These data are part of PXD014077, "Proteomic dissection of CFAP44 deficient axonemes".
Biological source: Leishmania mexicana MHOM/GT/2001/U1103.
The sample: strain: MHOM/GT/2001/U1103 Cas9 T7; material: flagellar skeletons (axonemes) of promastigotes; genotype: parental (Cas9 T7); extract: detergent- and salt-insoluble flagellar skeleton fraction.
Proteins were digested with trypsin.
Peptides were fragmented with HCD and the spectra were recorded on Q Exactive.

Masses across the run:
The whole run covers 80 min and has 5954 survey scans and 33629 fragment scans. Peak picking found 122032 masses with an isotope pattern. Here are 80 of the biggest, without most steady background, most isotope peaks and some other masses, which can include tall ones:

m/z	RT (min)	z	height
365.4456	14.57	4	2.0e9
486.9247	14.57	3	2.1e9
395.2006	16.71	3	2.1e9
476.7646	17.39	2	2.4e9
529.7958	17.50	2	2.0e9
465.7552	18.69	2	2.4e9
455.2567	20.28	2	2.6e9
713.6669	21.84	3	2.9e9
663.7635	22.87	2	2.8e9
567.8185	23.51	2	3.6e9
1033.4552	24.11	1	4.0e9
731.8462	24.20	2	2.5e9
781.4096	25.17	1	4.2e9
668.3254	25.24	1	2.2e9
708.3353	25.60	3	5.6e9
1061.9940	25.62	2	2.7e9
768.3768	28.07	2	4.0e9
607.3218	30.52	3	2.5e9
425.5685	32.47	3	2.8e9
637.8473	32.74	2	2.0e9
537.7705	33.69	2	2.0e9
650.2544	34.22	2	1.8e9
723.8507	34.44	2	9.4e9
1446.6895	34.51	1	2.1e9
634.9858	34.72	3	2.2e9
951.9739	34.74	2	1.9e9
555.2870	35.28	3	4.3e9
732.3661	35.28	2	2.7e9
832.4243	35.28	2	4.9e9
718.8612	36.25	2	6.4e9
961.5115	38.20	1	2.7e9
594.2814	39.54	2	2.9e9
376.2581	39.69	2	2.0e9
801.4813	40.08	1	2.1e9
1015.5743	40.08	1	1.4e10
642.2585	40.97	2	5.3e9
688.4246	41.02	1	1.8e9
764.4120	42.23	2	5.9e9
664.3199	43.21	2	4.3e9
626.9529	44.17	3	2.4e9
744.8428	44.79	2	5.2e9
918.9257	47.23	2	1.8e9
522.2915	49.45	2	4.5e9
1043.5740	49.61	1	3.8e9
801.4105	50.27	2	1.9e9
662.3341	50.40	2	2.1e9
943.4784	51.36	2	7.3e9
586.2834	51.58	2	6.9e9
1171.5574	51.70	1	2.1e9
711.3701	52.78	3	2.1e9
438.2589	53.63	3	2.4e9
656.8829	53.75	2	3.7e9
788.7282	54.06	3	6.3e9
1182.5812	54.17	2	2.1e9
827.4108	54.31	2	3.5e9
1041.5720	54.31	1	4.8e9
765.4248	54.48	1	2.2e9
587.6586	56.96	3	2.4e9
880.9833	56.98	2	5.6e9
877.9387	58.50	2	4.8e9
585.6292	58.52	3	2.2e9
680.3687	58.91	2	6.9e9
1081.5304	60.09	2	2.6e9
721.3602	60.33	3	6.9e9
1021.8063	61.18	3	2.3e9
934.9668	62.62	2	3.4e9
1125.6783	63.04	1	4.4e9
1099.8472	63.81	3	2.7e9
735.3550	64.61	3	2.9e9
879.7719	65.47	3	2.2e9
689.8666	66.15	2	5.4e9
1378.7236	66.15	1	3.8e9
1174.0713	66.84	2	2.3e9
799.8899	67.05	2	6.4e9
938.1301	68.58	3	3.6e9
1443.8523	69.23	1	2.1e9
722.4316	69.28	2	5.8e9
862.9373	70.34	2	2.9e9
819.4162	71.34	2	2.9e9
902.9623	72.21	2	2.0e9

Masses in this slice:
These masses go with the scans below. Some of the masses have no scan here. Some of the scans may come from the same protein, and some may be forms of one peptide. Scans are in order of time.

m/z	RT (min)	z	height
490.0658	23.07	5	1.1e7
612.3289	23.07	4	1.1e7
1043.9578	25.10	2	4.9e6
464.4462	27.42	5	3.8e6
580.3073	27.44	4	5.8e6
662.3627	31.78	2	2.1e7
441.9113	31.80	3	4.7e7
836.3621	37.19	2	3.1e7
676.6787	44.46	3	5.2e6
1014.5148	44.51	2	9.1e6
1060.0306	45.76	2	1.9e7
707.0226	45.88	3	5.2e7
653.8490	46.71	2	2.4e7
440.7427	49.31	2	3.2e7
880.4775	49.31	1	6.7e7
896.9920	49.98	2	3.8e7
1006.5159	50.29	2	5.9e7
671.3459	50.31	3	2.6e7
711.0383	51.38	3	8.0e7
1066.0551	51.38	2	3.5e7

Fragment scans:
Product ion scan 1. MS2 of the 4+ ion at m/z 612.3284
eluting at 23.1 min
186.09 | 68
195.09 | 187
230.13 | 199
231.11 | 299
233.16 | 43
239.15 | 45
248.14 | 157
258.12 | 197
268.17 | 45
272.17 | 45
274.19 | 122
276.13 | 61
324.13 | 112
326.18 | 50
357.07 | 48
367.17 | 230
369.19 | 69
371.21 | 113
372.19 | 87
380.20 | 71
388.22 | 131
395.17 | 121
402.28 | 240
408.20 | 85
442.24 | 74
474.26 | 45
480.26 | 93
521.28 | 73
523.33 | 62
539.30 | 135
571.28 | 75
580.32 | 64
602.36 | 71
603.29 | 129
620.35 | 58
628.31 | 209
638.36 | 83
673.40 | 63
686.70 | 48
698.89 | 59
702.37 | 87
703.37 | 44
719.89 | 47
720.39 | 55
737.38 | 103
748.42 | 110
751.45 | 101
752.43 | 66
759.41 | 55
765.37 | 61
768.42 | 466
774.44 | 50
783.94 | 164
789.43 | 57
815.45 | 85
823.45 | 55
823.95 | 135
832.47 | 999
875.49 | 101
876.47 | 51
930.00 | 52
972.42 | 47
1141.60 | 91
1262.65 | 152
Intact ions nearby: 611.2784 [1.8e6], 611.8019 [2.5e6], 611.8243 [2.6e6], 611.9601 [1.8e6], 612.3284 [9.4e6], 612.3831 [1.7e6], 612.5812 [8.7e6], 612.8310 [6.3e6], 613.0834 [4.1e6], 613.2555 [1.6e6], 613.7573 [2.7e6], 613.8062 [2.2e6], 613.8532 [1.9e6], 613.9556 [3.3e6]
Sequence: QFIAEGHPAVVRHETTAAEVRK
ID confidence: very strong, 99%
Source protein: EF-hand domain-containing protein (LMXM_33_2950, E9B584)
Assignments:
mz,ion
195.09,GH internal
248.14,a2+
258.12,b2-H2O+
268.17,PAV internal
276.13,b2+
324.13,EGH internal
371.21,b3-H2O+
372.19,b3-NH3+
395.17,AEGH internal
402.28,y3+
442.24,b4-H2O+
523.33,PAVVR internal
571.28,b5-H2O+
602.36,y5+
628.31,b6-H2O+
673.40,y6+
686.70,y19+++
698.89,y12++
748.42,y13++
765.37,b7-H2O+
774.44,y7+
783.94,y14++
823.45,y15-H2O++
823.95,y15-NH3++
832.47,y15++
875.49,y8+
1141.60,y10+

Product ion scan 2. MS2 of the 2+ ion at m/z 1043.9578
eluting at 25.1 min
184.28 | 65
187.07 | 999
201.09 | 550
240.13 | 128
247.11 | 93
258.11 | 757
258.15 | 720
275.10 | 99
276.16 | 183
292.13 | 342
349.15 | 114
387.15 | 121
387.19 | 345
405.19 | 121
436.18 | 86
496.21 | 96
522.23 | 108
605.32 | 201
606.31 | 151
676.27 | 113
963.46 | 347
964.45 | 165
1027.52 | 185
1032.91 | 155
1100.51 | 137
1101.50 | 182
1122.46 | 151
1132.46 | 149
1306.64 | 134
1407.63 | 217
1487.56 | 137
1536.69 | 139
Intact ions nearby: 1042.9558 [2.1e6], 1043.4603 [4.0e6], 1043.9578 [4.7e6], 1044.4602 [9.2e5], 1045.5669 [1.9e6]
Sequence: GEAEYQGSYHTEQSLEEK as its M+2 isotope
ID confidence: strong, 95%
Source protein: EF-hand domain-containing protein (LMXM_33_2950, E9B584)
Assignments:
mz,ion
187.07,b2+
201.09,EA internal
258.11,b3+
258.15,y2-H2O+
276.16,y2+
292.13,YQ internal
349.15,YQG internal
387.15,b4+
387.19,y3-H2O+
405.19,y3+
496.21,HTEQ internal
605.32,y5+
963.46,y8+
1100.51,y9+
1122.46,b10+
1407.63,y12+

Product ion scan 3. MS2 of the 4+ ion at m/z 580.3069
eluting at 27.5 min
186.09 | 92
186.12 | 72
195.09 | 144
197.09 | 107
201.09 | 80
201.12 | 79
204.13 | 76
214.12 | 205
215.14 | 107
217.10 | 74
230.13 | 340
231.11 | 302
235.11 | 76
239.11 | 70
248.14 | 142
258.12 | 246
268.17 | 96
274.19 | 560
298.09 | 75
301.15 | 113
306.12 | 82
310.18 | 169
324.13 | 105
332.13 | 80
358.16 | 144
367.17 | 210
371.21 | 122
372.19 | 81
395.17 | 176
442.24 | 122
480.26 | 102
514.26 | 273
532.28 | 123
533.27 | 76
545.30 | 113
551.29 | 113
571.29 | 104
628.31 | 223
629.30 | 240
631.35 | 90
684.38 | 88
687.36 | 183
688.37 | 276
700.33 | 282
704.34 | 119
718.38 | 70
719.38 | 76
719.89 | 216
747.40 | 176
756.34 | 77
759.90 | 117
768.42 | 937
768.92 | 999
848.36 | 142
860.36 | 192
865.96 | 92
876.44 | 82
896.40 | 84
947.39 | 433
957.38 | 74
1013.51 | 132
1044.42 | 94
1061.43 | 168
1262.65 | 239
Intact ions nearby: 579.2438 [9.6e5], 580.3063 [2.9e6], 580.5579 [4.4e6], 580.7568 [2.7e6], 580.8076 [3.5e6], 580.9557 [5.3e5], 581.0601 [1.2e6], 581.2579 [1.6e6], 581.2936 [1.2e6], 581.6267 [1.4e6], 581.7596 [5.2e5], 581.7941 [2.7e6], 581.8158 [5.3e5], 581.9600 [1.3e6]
Compared with scan 1, this peptide measures about 128.09 Da lighter. Moved by the same mass, divided by the ion's charge: that scan's y6+ to 545.30 (y5+ here), y8+ to 747.40 (y7+ here), y10+ to 1013.51 (y9+ here), y13++ to 684.38 (y12++ here), y14++ to 719.89 (y13++ here).
Sequence: QFIAEGHPAVVRHETTAAEVR
ID confidence: strong, 90%
Source protein: EF-hand domain-containing protein (LMXM_33_2950, E9B584)
Assignments:
mz,ion
248.14,a2+
258.12,b2-H2O+
268.17,PAV internal
274.19,y2+
306.12,EGH-H2O internal
324.13,EGH internal
371.21,b3-H2O+
372.19,b3-NH3+
395.17,AEGH internal
442.24,b4-H2O+
545.30,y5+
571.29,b5-H2O+
628.31,b6-H2O+
629.30,b6-NH3+
684.38,y12++
719.89,y13++
747.40,y7+
759.90,y14-NH3++
768.42,y14++
768.92,y14++ isotope
876.44,y8+
1013.51,y9+

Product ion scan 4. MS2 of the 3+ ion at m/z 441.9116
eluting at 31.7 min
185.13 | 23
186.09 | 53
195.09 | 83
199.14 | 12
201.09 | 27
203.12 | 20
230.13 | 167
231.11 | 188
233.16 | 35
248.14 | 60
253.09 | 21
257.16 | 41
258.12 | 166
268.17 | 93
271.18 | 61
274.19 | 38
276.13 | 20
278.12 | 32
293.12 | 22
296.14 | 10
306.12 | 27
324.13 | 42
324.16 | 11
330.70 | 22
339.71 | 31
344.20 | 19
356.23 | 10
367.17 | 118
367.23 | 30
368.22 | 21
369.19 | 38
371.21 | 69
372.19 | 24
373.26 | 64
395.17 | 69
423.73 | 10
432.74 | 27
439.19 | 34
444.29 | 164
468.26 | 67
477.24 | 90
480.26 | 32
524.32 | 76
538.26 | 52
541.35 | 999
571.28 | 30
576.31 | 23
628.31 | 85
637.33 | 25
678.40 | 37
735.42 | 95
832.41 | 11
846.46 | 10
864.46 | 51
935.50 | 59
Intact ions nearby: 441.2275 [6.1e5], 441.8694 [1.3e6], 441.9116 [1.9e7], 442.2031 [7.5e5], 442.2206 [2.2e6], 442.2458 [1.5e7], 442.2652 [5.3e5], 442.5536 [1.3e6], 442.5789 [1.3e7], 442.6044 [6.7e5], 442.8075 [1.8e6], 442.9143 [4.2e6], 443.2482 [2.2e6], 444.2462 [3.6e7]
Sequence: QFIAEGHPAVVR
ID confidence: very strong, 99%
Source protein: EF-hand domain-containing protein (LMXM_33_2950, E9B584)
Assignments:
mz,ion
185.13,IA internal
195.09,GH internal
199.14,VV internal
201.09,AE internal
248.14,a2+
257.16,y2-NH3+
258.12,b2-H2O+
268.17,PAV internal
271.18,y5++
274.19,y2+
276.13,b2+
306.12,EGH-H2O internal
324.13,EGH internal
339.71,y6++
356.23,y3-NH3+
367.23,PAVV internal
368.22,y7++
371.21,b3-H2O+
372.19,b3-NH3+
373.26,y3+
395.17,AEGH internal
423.73,y8-H2O++
432.74,y8++
444.29,y4+
468.26,y9++
524.32,y5-NH3+
541.35,y5+
571.28,b5-H2O+
628.31,b6-H2O+
678.40,y6+
735.42,y7+
846.46,y8-H2O+
864.46,y8+
935.50,y9+
Another precursor seems to contribute: SVHDVVLVGGSTR, 3+, precursor 442.58. Ions: b3+ 324.16, b4+ 439.19, y5+ 477.24, b5+ 538.26, y6+ 576.31, b6+ 637.33

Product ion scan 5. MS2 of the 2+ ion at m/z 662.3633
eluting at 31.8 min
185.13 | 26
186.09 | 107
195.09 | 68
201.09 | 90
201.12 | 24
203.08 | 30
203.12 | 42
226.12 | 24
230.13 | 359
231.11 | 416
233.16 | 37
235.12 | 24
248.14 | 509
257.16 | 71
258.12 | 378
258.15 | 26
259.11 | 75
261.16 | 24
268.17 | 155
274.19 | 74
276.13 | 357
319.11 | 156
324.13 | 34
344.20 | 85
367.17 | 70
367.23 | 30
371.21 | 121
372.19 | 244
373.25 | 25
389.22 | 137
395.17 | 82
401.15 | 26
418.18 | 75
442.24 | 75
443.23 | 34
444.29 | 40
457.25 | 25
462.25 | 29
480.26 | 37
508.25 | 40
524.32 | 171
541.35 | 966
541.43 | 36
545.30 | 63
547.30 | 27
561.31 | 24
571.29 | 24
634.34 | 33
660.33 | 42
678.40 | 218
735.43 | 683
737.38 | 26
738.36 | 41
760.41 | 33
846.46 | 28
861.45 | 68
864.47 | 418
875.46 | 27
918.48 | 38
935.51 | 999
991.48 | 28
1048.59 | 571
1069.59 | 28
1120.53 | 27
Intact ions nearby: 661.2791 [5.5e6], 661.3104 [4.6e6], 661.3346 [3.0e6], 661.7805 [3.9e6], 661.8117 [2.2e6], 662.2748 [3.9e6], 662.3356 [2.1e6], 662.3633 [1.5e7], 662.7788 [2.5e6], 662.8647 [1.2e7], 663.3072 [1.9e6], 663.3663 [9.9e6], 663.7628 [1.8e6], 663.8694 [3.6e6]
The same neutral mass as scan 4, at another charge and at about the same time. Recurring here: that scan's y2+, y3+, y4+, y5+, y6+, y7+, y8+ and y9+.
Sequence: QFIAEGHPAVVR
ID confidence: very strong, 99%
Source protein: EF-hand domain-containing protein (LMXM_33_2950, E9B584)
Assignments:
mz,ion
185.13,IA internal
195.09,GH internal
201.09,AE internal
233.16,FI-CO internal
235.12,HP internal
248.14,a2+
257.16,y2-NH3+
258.12,b2-H2O+
259.11,b2-NH3+
261.16,FI internal
268.17,PAV internal
274.19,y2+
276.13,b2+
324.13,EGH internal
367.23,PAVV internal
371.21,b3-H2O+
372.19,b3-NH3+
373.25,y3+
389.22,b3+
395.17,AEGH internal
442.24,b4-H2O+
443.23,b4-NH3+
444.29,y4+
524.32,y5-NH3+
541.35,y5+
571.29,b5-H2O+
678.40,y6+
735.43,y7+
846.46,y8-H2O+
864.47,y8+
918.48,y9-NH3+
935.51,y9+
1048.59,y10+

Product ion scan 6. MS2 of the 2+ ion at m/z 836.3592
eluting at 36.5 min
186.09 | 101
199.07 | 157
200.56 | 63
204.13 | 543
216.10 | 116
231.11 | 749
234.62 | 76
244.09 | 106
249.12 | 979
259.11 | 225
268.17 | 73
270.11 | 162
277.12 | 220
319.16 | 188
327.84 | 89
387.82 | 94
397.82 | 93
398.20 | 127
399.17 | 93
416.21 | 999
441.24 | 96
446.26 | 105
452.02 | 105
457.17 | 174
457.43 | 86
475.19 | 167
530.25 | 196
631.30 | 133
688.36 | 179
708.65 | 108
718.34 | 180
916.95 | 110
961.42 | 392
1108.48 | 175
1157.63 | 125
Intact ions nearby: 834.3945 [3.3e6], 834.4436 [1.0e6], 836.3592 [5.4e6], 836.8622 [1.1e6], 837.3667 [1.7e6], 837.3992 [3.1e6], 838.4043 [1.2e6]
Sequence: EFESAFNESTNPDGK
ID confidence: very strong, 99%
Source protein: EF-hand domain-containing protein (LMXM_33_2950, E9B584)
Assignments:
mz,ion
204.13,y2+
216.10,TN internal
244.09,NE internal
249.12,a2+
259.11,b2-H2O+
270.11,PDG internal
277.12,b2+
319.16,y3+
398.20,y4-H2O+
416.21,y4+
475.19,b4-H2O+
530.25,y5+
631.30,y6+
718.34,y7+
961.42,y9+
1108.48,y10+

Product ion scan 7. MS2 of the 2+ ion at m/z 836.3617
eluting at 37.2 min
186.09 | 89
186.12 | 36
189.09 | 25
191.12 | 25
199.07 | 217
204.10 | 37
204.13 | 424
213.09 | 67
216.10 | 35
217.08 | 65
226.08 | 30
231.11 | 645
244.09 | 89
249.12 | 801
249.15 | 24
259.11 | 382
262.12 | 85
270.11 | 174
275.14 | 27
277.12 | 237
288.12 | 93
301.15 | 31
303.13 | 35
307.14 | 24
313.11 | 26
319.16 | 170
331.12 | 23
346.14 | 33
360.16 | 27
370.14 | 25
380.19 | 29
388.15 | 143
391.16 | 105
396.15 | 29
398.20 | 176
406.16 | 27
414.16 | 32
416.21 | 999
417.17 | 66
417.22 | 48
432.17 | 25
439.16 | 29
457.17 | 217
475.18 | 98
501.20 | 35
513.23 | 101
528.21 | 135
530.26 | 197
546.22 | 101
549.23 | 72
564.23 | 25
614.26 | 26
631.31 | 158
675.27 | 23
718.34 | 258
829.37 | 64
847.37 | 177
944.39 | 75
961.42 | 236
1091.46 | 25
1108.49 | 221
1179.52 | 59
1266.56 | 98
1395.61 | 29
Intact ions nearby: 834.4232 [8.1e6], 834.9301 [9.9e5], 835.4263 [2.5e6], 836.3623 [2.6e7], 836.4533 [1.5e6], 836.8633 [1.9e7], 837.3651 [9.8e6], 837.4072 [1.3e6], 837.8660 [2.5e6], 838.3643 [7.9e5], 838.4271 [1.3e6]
The same precursor as scan 6. The peaks in common include scan 6's y2+, y3+, y4+, y5+, y6+, y7+, y9+ and y10+.
Sequence: EFESAFNESTNPDGK
ID confidence: very strong, 99%
Source protein: EF-hand domain-containing protein (LMXM_33_2950, E9B584)
Assignments:
mz,ion
186.12,y2-H2O+
189.09,ST internal
199.07,ES-H2O internal
204.13,y2+
213.09,PD internal
216.10,TN internal
217.08,ES internal
226.08,NE-H2O internal
244.09,NE internal
249.12,a2+
259.11,b2-H2O+
262.12,FN internal
270.11,PDG internal
277.12,b2+
288.12,ESA internal
301.15,y3-H2O+
313.11,NES-H2O internal
319.16,y3+
331.12,NES internal
388.15,b3-H2O+
391.16,FNE internal
398.20,y4-H2O+
406.16,b3+
416.21,y4+
432.17,NEST internal
475.18,b4-H2O+
513.23,y5-NH3+
530.26,y5+
546.22,b5-H2O+
564.23,b5+
631.31,y6+
718.34,y7+
829.37,y8-H2O+
847.37,y8+
944.39,y9-NH3+
961.42,y9+
1091.46,y10-NH3+
1108.49,y10+
1179.52,y11+
1266.56,y12+
1395.61,y13+

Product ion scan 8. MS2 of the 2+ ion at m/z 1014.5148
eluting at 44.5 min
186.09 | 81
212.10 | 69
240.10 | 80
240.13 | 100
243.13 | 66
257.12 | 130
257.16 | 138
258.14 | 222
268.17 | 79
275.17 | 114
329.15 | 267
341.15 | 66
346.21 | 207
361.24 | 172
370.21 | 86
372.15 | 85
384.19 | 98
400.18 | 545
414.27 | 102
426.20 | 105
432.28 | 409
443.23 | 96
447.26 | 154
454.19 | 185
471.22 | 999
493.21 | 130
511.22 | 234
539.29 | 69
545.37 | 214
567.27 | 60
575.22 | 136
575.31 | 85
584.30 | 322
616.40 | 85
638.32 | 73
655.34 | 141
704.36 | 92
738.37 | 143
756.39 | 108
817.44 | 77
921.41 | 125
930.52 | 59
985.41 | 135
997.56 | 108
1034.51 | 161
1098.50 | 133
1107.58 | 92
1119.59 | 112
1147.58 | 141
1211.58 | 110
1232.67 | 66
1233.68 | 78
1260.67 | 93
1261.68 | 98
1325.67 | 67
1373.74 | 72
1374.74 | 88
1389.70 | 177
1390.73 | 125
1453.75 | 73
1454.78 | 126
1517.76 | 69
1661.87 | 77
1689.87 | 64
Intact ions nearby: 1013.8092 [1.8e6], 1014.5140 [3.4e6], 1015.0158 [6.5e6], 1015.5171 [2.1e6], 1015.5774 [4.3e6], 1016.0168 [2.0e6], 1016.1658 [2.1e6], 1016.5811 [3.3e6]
Sequence: [+42.0106]-M[+15.9949]NRDPQNALLLEQTAQK
ID confidence: very strong, 99%
Source protein: EF-hand domain-containing protein (LMXM_33_2950, E9B584)
Assignments:
mz,ion
240.10,b2-CH4SO+
257.16,y2-H2O+
258.14,y2-NH3+
275.17,y2+
346.21,y3+
447.26,y4+
493.21,b8++
511.22,b4-CH4SO+
575.22,b4+
575.31,y5+
704.36,y6+
817.44,y7+
930.52,y8+
985.41,b8+
1098.50,b9+
1147.58,b10-CH4SO+
1211.58,b10+
1260.67,b11-CH4SO+
1261.68,b11-CH4SO+ isotope
1389.70,b12-CH4SO+
1517.76,b13-CH4SO+

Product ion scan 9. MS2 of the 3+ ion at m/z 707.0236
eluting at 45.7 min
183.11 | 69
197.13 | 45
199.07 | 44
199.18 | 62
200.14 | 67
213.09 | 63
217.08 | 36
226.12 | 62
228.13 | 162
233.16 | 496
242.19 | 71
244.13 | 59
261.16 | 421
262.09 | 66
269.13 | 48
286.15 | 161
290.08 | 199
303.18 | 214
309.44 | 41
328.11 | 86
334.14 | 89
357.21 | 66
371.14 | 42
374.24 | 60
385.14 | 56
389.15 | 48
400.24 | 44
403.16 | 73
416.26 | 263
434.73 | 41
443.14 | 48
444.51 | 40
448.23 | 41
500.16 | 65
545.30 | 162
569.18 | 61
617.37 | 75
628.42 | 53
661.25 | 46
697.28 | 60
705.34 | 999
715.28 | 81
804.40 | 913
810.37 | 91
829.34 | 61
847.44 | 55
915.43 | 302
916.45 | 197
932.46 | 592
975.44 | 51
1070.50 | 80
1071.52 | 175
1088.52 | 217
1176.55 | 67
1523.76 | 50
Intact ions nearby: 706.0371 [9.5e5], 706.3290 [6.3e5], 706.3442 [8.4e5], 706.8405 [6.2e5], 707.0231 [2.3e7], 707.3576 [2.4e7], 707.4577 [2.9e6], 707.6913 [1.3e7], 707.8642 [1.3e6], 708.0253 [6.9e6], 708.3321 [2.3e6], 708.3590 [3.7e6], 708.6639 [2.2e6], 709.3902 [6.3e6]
Sequence: IFIKDPDDGSVQVC[+57.0215]ELQR
ID confidence: very strong, 99%
Source protein: EF-hand domain-containing protein (LMXM_33_2950, E9B584)
Assignments:
mz,ion
200.14,VQ-CO internal
213.09,DP internal
228.13,VQ internal
233.16,a2+
242.19,IK internal
244.13,KD internal
261.16,b2+
262.09,C[+57.0215]E-CO internal
286.15,y2-NH3+
290.08,C[+57.0215]E internal
303.18,y2+
328.11,DPD internal
357.21,IKD internal
371.14,VC[+57.0215]E-H2O internal
374.24,b3+
385.14,PDDG internal
389.15,VC[+57.0215]E internal
403.16,C[+57.0215]EL internal
416.26,y3+
443.14,DPDD internal
545.30,y4+
617.37,b5+
705.34,y5+
804.40,y6+
915.43,y7-NH3+
932.46,y7+
1088.52,b10+

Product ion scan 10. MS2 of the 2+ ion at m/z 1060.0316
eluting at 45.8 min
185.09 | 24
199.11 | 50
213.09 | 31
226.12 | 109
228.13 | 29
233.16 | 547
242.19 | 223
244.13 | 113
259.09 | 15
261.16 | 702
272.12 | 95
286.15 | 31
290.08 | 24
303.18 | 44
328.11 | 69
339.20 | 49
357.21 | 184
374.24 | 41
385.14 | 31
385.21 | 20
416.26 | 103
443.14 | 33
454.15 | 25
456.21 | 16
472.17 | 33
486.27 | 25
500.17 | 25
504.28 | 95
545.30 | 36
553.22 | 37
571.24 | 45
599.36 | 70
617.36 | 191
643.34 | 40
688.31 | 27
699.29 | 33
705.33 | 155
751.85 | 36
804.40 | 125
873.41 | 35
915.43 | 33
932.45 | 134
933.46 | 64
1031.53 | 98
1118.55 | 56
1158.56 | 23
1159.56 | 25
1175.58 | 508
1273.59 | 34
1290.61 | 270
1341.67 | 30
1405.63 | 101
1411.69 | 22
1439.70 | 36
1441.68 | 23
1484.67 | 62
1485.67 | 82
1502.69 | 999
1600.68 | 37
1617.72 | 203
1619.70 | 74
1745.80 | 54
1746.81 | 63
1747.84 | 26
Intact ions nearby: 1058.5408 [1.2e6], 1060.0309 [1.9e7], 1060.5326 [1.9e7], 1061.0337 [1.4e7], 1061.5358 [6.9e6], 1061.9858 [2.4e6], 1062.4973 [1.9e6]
The same neutral mass as scan 9, at another charge and at about the same time. Recurring here: scan 9's b3+, b5+, y2+, y3+, y4+, y5+, y6+ and y7+.
Sequence: IFIKDPDDGSVQVC[+57.0215]ELQR
ID confidence: very strong, 99%
Source protein: EF-hand domain-containing protein (LMXM_33_2950, E9B584)
Assignments:
mz,ion
185.09,DP-CO internal
213.09,DP internal
228.13,VQ internal
233.16,a2+
242.19,IK internal
244.13,KD internal
261.16,b2+
286.15,y2-NH3+
290.08,C[+57.0215]E internal
303.18,y2+
328.11,DPD internal
357.21,IKD internal
374.24,b3+
385.14,PDDG internal
416.26,y3+
443.14,DPDD internal
472.17,PDDGS internal
504.28,FIKD internal
545.30,y4+
571.24,PDDGSV internal
599.36,b5-H2O+
617.36,b5+
688.31,y5-NH3+
705.33,y5+
751.85,y13++
804.40,y6+
873.41,y15++
915.43,y7-NH3+
932.45,y7+
1031.53,y8+
1118.55,y9+
1158.56,y10-NH3+
1159.56,y10-NH3+ isotope
1175.58,y10+
1273.59,y11-NH3+
1290.61,y11+
1405.63,y12+
1484.67,y13-H2O+
1485.67,y13-NH3+
1502.69,y13+
1600.68,y14-NH3+
1617.72,y14+
1745.80,y15+
1746.81,y15+ isotope

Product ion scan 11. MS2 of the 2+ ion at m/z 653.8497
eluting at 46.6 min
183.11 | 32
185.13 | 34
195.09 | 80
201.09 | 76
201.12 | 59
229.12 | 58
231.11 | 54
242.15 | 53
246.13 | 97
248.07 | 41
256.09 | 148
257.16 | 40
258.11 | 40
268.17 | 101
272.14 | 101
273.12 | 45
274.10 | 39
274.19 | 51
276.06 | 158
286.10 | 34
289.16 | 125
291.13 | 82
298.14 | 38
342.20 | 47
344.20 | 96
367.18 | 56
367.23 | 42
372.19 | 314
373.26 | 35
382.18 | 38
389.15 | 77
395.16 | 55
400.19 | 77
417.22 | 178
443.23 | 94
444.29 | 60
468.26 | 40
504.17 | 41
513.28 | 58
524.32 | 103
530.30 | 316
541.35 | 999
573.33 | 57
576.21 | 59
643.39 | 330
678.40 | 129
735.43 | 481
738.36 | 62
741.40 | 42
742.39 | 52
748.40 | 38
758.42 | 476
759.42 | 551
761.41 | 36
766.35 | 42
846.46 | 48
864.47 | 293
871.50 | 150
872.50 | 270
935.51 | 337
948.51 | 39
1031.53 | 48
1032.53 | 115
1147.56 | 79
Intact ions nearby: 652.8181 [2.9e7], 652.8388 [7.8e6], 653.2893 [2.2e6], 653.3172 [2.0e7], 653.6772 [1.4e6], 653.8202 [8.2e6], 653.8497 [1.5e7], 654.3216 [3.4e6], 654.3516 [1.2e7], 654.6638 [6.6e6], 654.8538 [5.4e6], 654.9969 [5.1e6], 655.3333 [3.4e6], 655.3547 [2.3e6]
Compared with scan 5, the neutral mass is about 17.03 Da lighter. Shared peaks include that scan's y2+, y3+, y4+, y5+, y6+, y7+, y8+ and y9+. Shifted by that mass: that scan's b3+ to 372.19.
Sequence: [-17.0265]-QFIAEGHPAVVR
ID confidence: very strong, 99%
Source protein: EF-hand domain-containing protein (LMXM_33_2950, E9B584)
Assignments:
mz,ion
231.11,a2+
257.16,y2-NH3+
258.11,AEG internal
268.17,PAV internal
274.19,y2+
344.20,a3+
367.23,PAVV internal
372.19,b3+
373.26,y3+
395.16,AEGH internal
443.23,b4+
444.29,y4+
468.26,y9++
524.32,y5-NH3+
541.35,y5+
678.40,y6+
735.43,y7+
738.36,a7+
766.35,b7+
846.46,y8-H2O+
864.47,y8+
935.51,y9+
Another precursor seems to contribute: GTDC[+57.0215]LDILQNR, 2+, precursor 652.82. Ions: b3+ 274.10, y2+ 289.16, y3+ 417.22, y4+ 530.30, y5+ 643.39, y6+ 758.42, y7+ 871.50, y8+ 1031.53

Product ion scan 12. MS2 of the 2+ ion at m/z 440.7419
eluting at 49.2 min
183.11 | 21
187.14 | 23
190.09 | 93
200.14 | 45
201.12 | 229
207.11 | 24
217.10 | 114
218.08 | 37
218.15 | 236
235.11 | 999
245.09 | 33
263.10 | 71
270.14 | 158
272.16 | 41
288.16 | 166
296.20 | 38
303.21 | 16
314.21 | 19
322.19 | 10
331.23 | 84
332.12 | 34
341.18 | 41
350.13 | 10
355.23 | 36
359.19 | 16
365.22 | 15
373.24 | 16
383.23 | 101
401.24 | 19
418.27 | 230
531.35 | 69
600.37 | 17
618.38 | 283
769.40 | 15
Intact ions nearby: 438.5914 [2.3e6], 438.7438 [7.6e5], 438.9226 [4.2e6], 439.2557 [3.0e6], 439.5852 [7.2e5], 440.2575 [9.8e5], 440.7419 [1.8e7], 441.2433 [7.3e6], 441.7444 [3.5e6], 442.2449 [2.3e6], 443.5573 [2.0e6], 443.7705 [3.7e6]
Sequence: DFSISLAK
ID confidence: very strong, 99%
Source protein: EF-hand domain-containing protein (LMXM_33_2950, E9B584)
Assignments:
mz,ion
200.14,y2-H2O+
201.12,y2-NH3+
218.15,y2+
235.11,a2+
245.09,b2-H2O+
263.10,b2+
270.14,SIS-H2O internal
272.16,SLA internal
288.16,SIS internal
314.21,y3-NH3+
331.23,y3+
332.12,b3-H2O+
350.13,b3+
383.23,y7++
401.24,y4-NH3+
418.27,y4+
531.35,y5+
600.37,y6-H2O+
618.38,y6+

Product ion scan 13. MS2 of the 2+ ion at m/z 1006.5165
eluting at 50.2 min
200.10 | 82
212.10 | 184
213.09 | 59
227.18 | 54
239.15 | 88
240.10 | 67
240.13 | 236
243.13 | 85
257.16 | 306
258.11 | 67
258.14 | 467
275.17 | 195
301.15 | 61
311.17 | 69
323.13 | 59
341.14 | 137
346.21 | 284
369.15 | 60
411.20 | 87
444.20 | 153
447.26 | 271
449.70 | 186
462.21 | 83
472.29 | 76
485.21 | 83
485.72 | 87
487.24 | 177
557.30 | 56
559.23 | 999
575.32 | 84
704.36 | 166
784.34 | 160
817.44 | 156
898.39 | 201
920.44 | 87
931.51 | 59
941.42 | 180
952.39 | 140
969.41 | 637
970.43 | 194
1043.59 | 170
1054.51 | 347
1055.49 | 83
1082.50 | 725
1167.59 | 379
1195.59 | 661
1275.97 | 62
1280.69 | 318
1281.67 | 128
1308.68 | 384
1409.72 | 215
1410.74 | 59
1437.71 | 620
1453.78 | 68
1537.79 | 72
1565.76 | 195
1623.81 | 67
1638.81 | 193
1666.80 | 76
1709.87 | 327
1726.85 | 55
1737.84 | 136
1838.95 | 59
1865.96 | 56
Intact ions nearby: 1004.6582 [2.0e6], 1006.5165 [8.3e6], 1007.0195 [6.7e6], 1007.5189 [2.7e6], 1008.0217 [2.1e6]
Relative to scan 8, this peptide measures about 16.00 Da lighter. The peaks in common include that scan's y2+, y3+, y4+, y5+, y6+ and y7+. Moved by the same mass, divided by the ion's charge: scan 8's b4+ to 559.23, b8+ to 969.41, b8++ to 485.21, b9+ to 1082.50, b10+ to 1195.59.
Sequence: [+42.0106]-MNRDPQNALLLEQTAQK
ID confidence: very strong, 99%
Source protein: EF-hand domain-containing protein (LMXM_33_2950, E9B584)
Assignments:
mz,ion
200.10,AQ internal
213.09,DP internal
227.18,LL internal
240.10,EQ-H2O internal
243.13,LE internal
257.16,y2-H2O+
258.11,EQ internal
258.14,y2-NH3+
275.17,y2+
301.15,QTA internal
341.14,DPQ internal
346.21,y3+
411.20,PQNA internal
444.20,b3+
447.26,y4+
485.21,b8++
485.72,b8++ isotope
557.30,y5-H2O+
559.23,b4+
575.32,y5+
704.36,y6+
784.34,b6+
817.44,y7+
898.39,b7+
941.42,a8+
952.39,b8-NH3+
969.41,b8+
1043.59,y9+
1054.51,a9+
1082.50,b9+
1167.59,a10+
1195.59,b10+
1308.68,b11+
1409.72,a12+
1437.71,b12+
1453.78,y13+
1537.79,a13+
1565.76,b13+
1666.80,b14+
1737.84,b15+
1838.95,y16+

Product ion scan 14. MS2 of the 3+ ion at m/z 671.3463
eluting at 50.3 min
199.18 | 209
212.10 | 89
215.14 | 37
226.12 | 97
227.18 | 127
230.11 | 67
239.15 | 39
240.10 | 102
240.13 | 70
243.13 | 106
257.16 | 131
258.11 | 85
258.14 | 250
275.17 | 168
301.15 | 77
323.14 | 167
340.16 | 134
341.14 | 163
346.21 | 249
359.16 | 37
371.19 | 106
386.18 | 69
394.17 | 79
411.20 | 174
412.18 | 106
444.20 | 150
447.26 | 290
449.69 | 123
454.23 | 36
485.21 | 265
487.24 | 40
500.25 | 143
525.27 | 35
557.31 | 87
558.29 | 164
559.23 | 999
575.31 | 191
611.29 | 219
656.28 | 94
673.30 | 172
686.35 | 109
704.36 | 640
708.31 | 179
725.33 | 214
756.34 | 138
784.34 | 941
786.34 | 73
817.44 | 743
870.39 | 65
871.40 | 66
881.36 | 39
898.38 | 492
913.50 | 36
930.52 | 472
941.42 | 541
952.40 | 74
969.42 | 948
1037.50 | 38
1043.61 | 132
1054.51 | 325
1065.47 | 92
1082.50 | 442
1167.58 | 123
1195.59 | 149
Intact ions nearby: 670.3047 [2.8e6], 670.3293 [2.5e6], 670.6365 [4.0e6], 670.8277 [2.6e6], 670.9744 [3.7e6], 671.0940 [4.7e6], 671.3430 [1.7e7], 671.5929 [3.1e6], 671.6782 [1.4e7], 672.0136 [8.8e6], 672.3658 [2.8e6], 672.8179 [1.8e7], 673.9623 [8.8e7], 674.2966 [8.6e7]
Same neutral mass as scan 13, at another charge and at about the same time. Shared peaks include that scan's b10+, y2+, y3+, y4+, y5+, y6+, y7+ and y9+.
Sequence: [+42.0106]-MNRDPQNALLLEQTAQK
ID confidence: very strong, 99%
Source protein: EF-hand domain-containing protein (LMXM_33_2950, E9B584)
Assignments:
mz,ion
199.18,LL-CO internal
212.10,QT-H2O internal
215.14,LE-CO internal
226.12,PQ internal
227.18,LL internal
230.11,QT internal
240.10,EQ-H2O internal
243.13,LE internal
257.16,y2-H2O+
258.11,EQ internal
258.14,y2-NH3+
275.17,y2+
301.15,QTA internal
340.16,PQN internal
341.14,DPQ internal
346.21,y3+
359.16,EQT internal
371.19,LEQ internal
386.18,NRD internal
411.20,PQNA internal
444.20,b3+
447.26,y4+
449.69,b7++
485.21,b8++
557.31,y5-H2O+
558.29,y5-NH3+
559.23,b4+
575.31,y5+
656.28,b5+
686.35,y6-H2O+
704.36,y6+
756.34,a6+
784.34,b6+
817.44,y7+
881.36,b7-NH3+
898.38,b7+
913.50,y8-NH3+
930.52,y8+
941.42,a8+
952.40,b8-NH3+
969.42,b8+
1043.61,y9+
1054.51,a9+
1065.47,b9-NH3+
1082.50,b9+
1167.58,a10+
1195.59,b10+

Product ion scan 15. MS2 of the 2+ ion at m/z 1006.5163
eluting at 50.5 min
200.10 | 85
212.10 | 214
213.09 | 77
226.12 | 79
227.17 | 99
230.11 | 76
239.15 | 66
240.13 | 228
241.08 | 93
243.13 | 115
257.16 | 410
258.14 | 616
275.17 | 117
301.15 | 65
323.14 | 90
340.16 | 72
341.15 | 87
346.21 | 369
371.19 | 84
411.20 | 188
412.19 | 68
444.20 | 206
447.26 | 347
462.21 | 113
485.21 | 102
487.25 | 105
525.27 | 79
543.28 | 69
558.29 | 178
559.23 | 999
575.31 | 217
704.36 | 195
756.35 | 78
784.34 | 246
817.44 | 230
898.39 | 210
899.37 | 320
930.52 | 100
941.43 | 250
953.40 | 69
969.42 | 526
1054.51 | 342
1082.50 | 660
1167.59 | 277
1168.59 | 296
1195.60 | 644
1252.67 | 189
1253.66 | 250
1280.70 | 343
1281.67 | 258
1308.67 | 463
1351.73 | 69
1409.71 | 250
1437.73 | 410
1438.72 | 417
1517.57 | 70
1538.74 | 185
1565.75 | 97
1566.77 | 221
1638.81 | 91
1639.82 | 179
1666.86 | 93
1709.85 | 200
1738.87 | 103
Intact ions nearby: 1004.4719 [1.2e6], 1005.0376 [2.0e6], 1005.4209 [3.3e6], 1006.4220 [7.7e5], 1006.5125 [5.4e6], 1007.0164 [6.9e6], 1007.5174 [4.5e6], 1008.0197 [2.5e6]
The same precursor as scan 13 and at about the same time. Recurring here: scan 13's b12+, b13+, y2+, y3+, y4+, y5+, y6+ and y7+.
Sequence: [+42.0106]-MNRDPQNALLLEQTAQK
ID confidence: very strong, 99%
Source protein: EF-hand domain-containing protein (LMXM_33_2950, E9B584)
Assignments:
mz,ion
200.10,AQ internal
212.10,QT-H2O internal
213.09,DP internal
226.12,PQ internal
227.17,LL internal
230.11,QT internal
243.13,LE internal
257.16,y2-H2O+
258.14,y2-NH3+
275.17,y2+
301.15,QTA internal
340.16,PQN internal
341.15,DPQ internal
346.21,y3+
371.19,LEQ internal
411.20,PQNA internal
444.20,b3+
447.26,y4+
485.21,b8++
558.29,y5-NH3+
559.23,b4+
575.31,y5+
704.36,y6+
756.35,a6+
784.34,b6+
817.44,y7+
898.39,b7+
930.52,y8+
941.43,a8+
969.42,b8+
1054.51,a9+
1082.50,b9+
1167.59,a10+
1168.59,a10+ isotope
1195.60,b10+
1308.67,b11+
1409.71,a12+
1437.73,b12+
1438.72,b12+ isotope
1565.75,b13+

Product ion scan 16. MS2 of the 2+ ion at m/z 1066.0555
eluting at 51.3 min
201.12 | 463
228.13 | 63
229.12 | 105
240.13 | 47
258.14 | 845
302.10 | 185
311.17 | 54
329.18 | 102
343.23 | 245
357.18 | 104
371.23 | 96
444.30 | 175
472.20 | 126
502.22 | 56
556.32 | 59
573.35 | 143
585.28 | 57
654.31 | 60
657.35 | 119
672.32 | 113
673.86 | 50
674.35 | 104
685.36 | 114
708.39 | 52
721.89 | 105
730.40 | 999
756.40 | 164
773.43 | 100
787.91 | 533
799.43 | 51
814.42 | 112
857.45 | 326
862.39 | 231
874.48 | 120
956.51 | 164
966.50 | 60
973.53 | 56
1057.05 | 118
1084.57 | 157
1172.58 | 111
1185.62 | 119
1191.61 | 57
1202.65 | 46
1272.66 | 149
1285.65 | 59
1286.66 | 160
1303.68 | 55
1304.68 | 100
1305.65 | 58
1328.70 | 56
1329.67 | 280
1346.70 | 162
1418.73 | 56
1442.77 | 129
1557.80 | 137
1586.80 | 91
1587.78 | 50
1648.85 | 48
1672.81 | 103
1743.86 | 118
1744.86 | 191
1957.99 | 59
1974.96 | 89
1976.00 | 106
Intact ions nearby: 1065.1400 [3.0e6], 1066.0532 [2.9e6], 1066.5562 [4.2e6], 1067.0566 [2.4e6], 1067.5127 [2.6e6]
Sequence: SLGIADDLGSTQVTAEELRR
ID confidence: very strong, 99%
Source protein: EF-hand domain-containing protein (LMXM_33_2950, E9B584)
Assignments:
mz,ion
201.12,b2+
228.13,QV internal
229.12,DL internal
240.13,b3-H2O+
258.14,b3+
302.10,ADD internal
311.17,TQV-H2O internal
329.18,TQV internal
343.23,a4+
357.18,GIAD internal
371.23,b4+
444.30,y3+
556.32,y4-NH3+
573.35,y4+
654.31,b7-H2O+
672.32,b7+
673.86,y12++
685.36,y5-NH3+
730.40,y13++
756.40,y6-NH3+
773.43,y6+
787.91,y14++
857.45,y7-NH3+
874.48,y7+
956.51,y8-NH3+
1057.05,precursor-H2O++
1084.57,y9-NH3+
1185.62,y10-NH3+
1202.65,y10+
1272.66,y11-NH3+
1328.70,y12-H2O+
1329.67,y12-NH3+
1346.70,y12+
1442.77,y13-NH3+
1557.80,y14-NH3+
1672.81,y15-NH3+
1743.86,y16-NH3+
1744.86,y16-NH3+ isotope

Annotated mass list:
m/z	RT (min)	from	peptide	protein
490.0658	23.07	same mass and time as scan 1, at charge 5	QFIAEGHPAVVRHETTAAEVRK	EF-hand domain-containing protein (E9B584)
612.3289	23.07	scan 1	QFIAEGHPAVVRHETTAAEVRK	EF-hand domain-containing protein (E9B584)
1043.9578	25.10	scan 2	GEAEYQGSYHTEQSLEEK as its M+2 isotope	EF-hand domain-containing protein (E9B584)
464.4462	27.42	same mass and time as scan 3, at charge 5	QFIAEGHPAVVRHETTAAEVR	EF-hand domain-containing protein (E9B584)
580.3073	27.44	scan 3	QFIAEGHPAVVRHETTAAEVR	EF-hand domain-containing protein (E9B584)
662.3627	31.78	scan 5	QFIAEGHPAVVR	EF-hand domain-containing protein (E9B584)
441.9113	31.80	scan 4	QFIAEGHPAVVR	EF-hand domain-containing protein (E9B584)
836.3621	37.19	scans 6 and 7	EFESAFNESTNPDGK	EF-hand domain-containing protein (E9B584)
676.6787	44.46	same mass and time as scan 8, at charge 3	[+42.0106]-M[+15.9949]NRDPQNALLLEQTAQK	EF-hand domain-containing protein (E9B584)
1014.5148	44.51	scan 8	[+42.0106]-M[+15.9949]NRDPQNALLLEQTAQK	EF-hand domain-containing protein (E9B584)
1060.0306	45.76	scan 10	IFIKDPDDGSVQVC[+57.0215]ELQR	EF-hand domain-containing protein (E9B584)
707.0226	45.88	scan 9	IFIKDPDDGSVQVC[+57.0215]ELQR	EF-hand domain-containing protein (E9B584)
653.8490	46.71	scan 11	[-17.0265]-QFIAEGHPAVVR	EF-hand domain-containing protein (E9B584)
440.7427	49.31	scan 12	DFSISLAK	EF-hand domain-containing protein (E9B584)
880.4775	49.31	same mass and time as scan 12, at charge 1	DFSISLAK	EF-hand domain-containing protein (E9B584)
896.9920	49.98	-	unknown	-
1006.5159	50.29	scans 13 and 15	[+42.0106]-MNRDPQNALLLEQTAQK	EF-hand domain-containing protein (E9B584)
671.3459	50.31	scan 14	[+42.0106]-MNRDPQNALLLEQTAQK	EF-hand domain-containing protein (E9B584)
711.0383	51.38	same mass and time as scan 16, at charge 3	SLGIADDLGSTQVTAEELRR	EF-hand domain-containing protein (E9B584)
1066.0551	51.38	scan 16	SLGIADDLGSTQVTAEELRR	EF-hand domain-containing protein (E9B584)

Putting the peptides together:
- Scans 1, 2, 3, 4, 5, 6, 7, 8, 9, 10, 11, 12, 13, 14, 15 and 16: 9 peptides of EF-hand domain-containing protein (LMXM_33_2950, E9B584). These scans cover residues 1-17, 39-58, 114-168 and 207-232 of its 422 residues.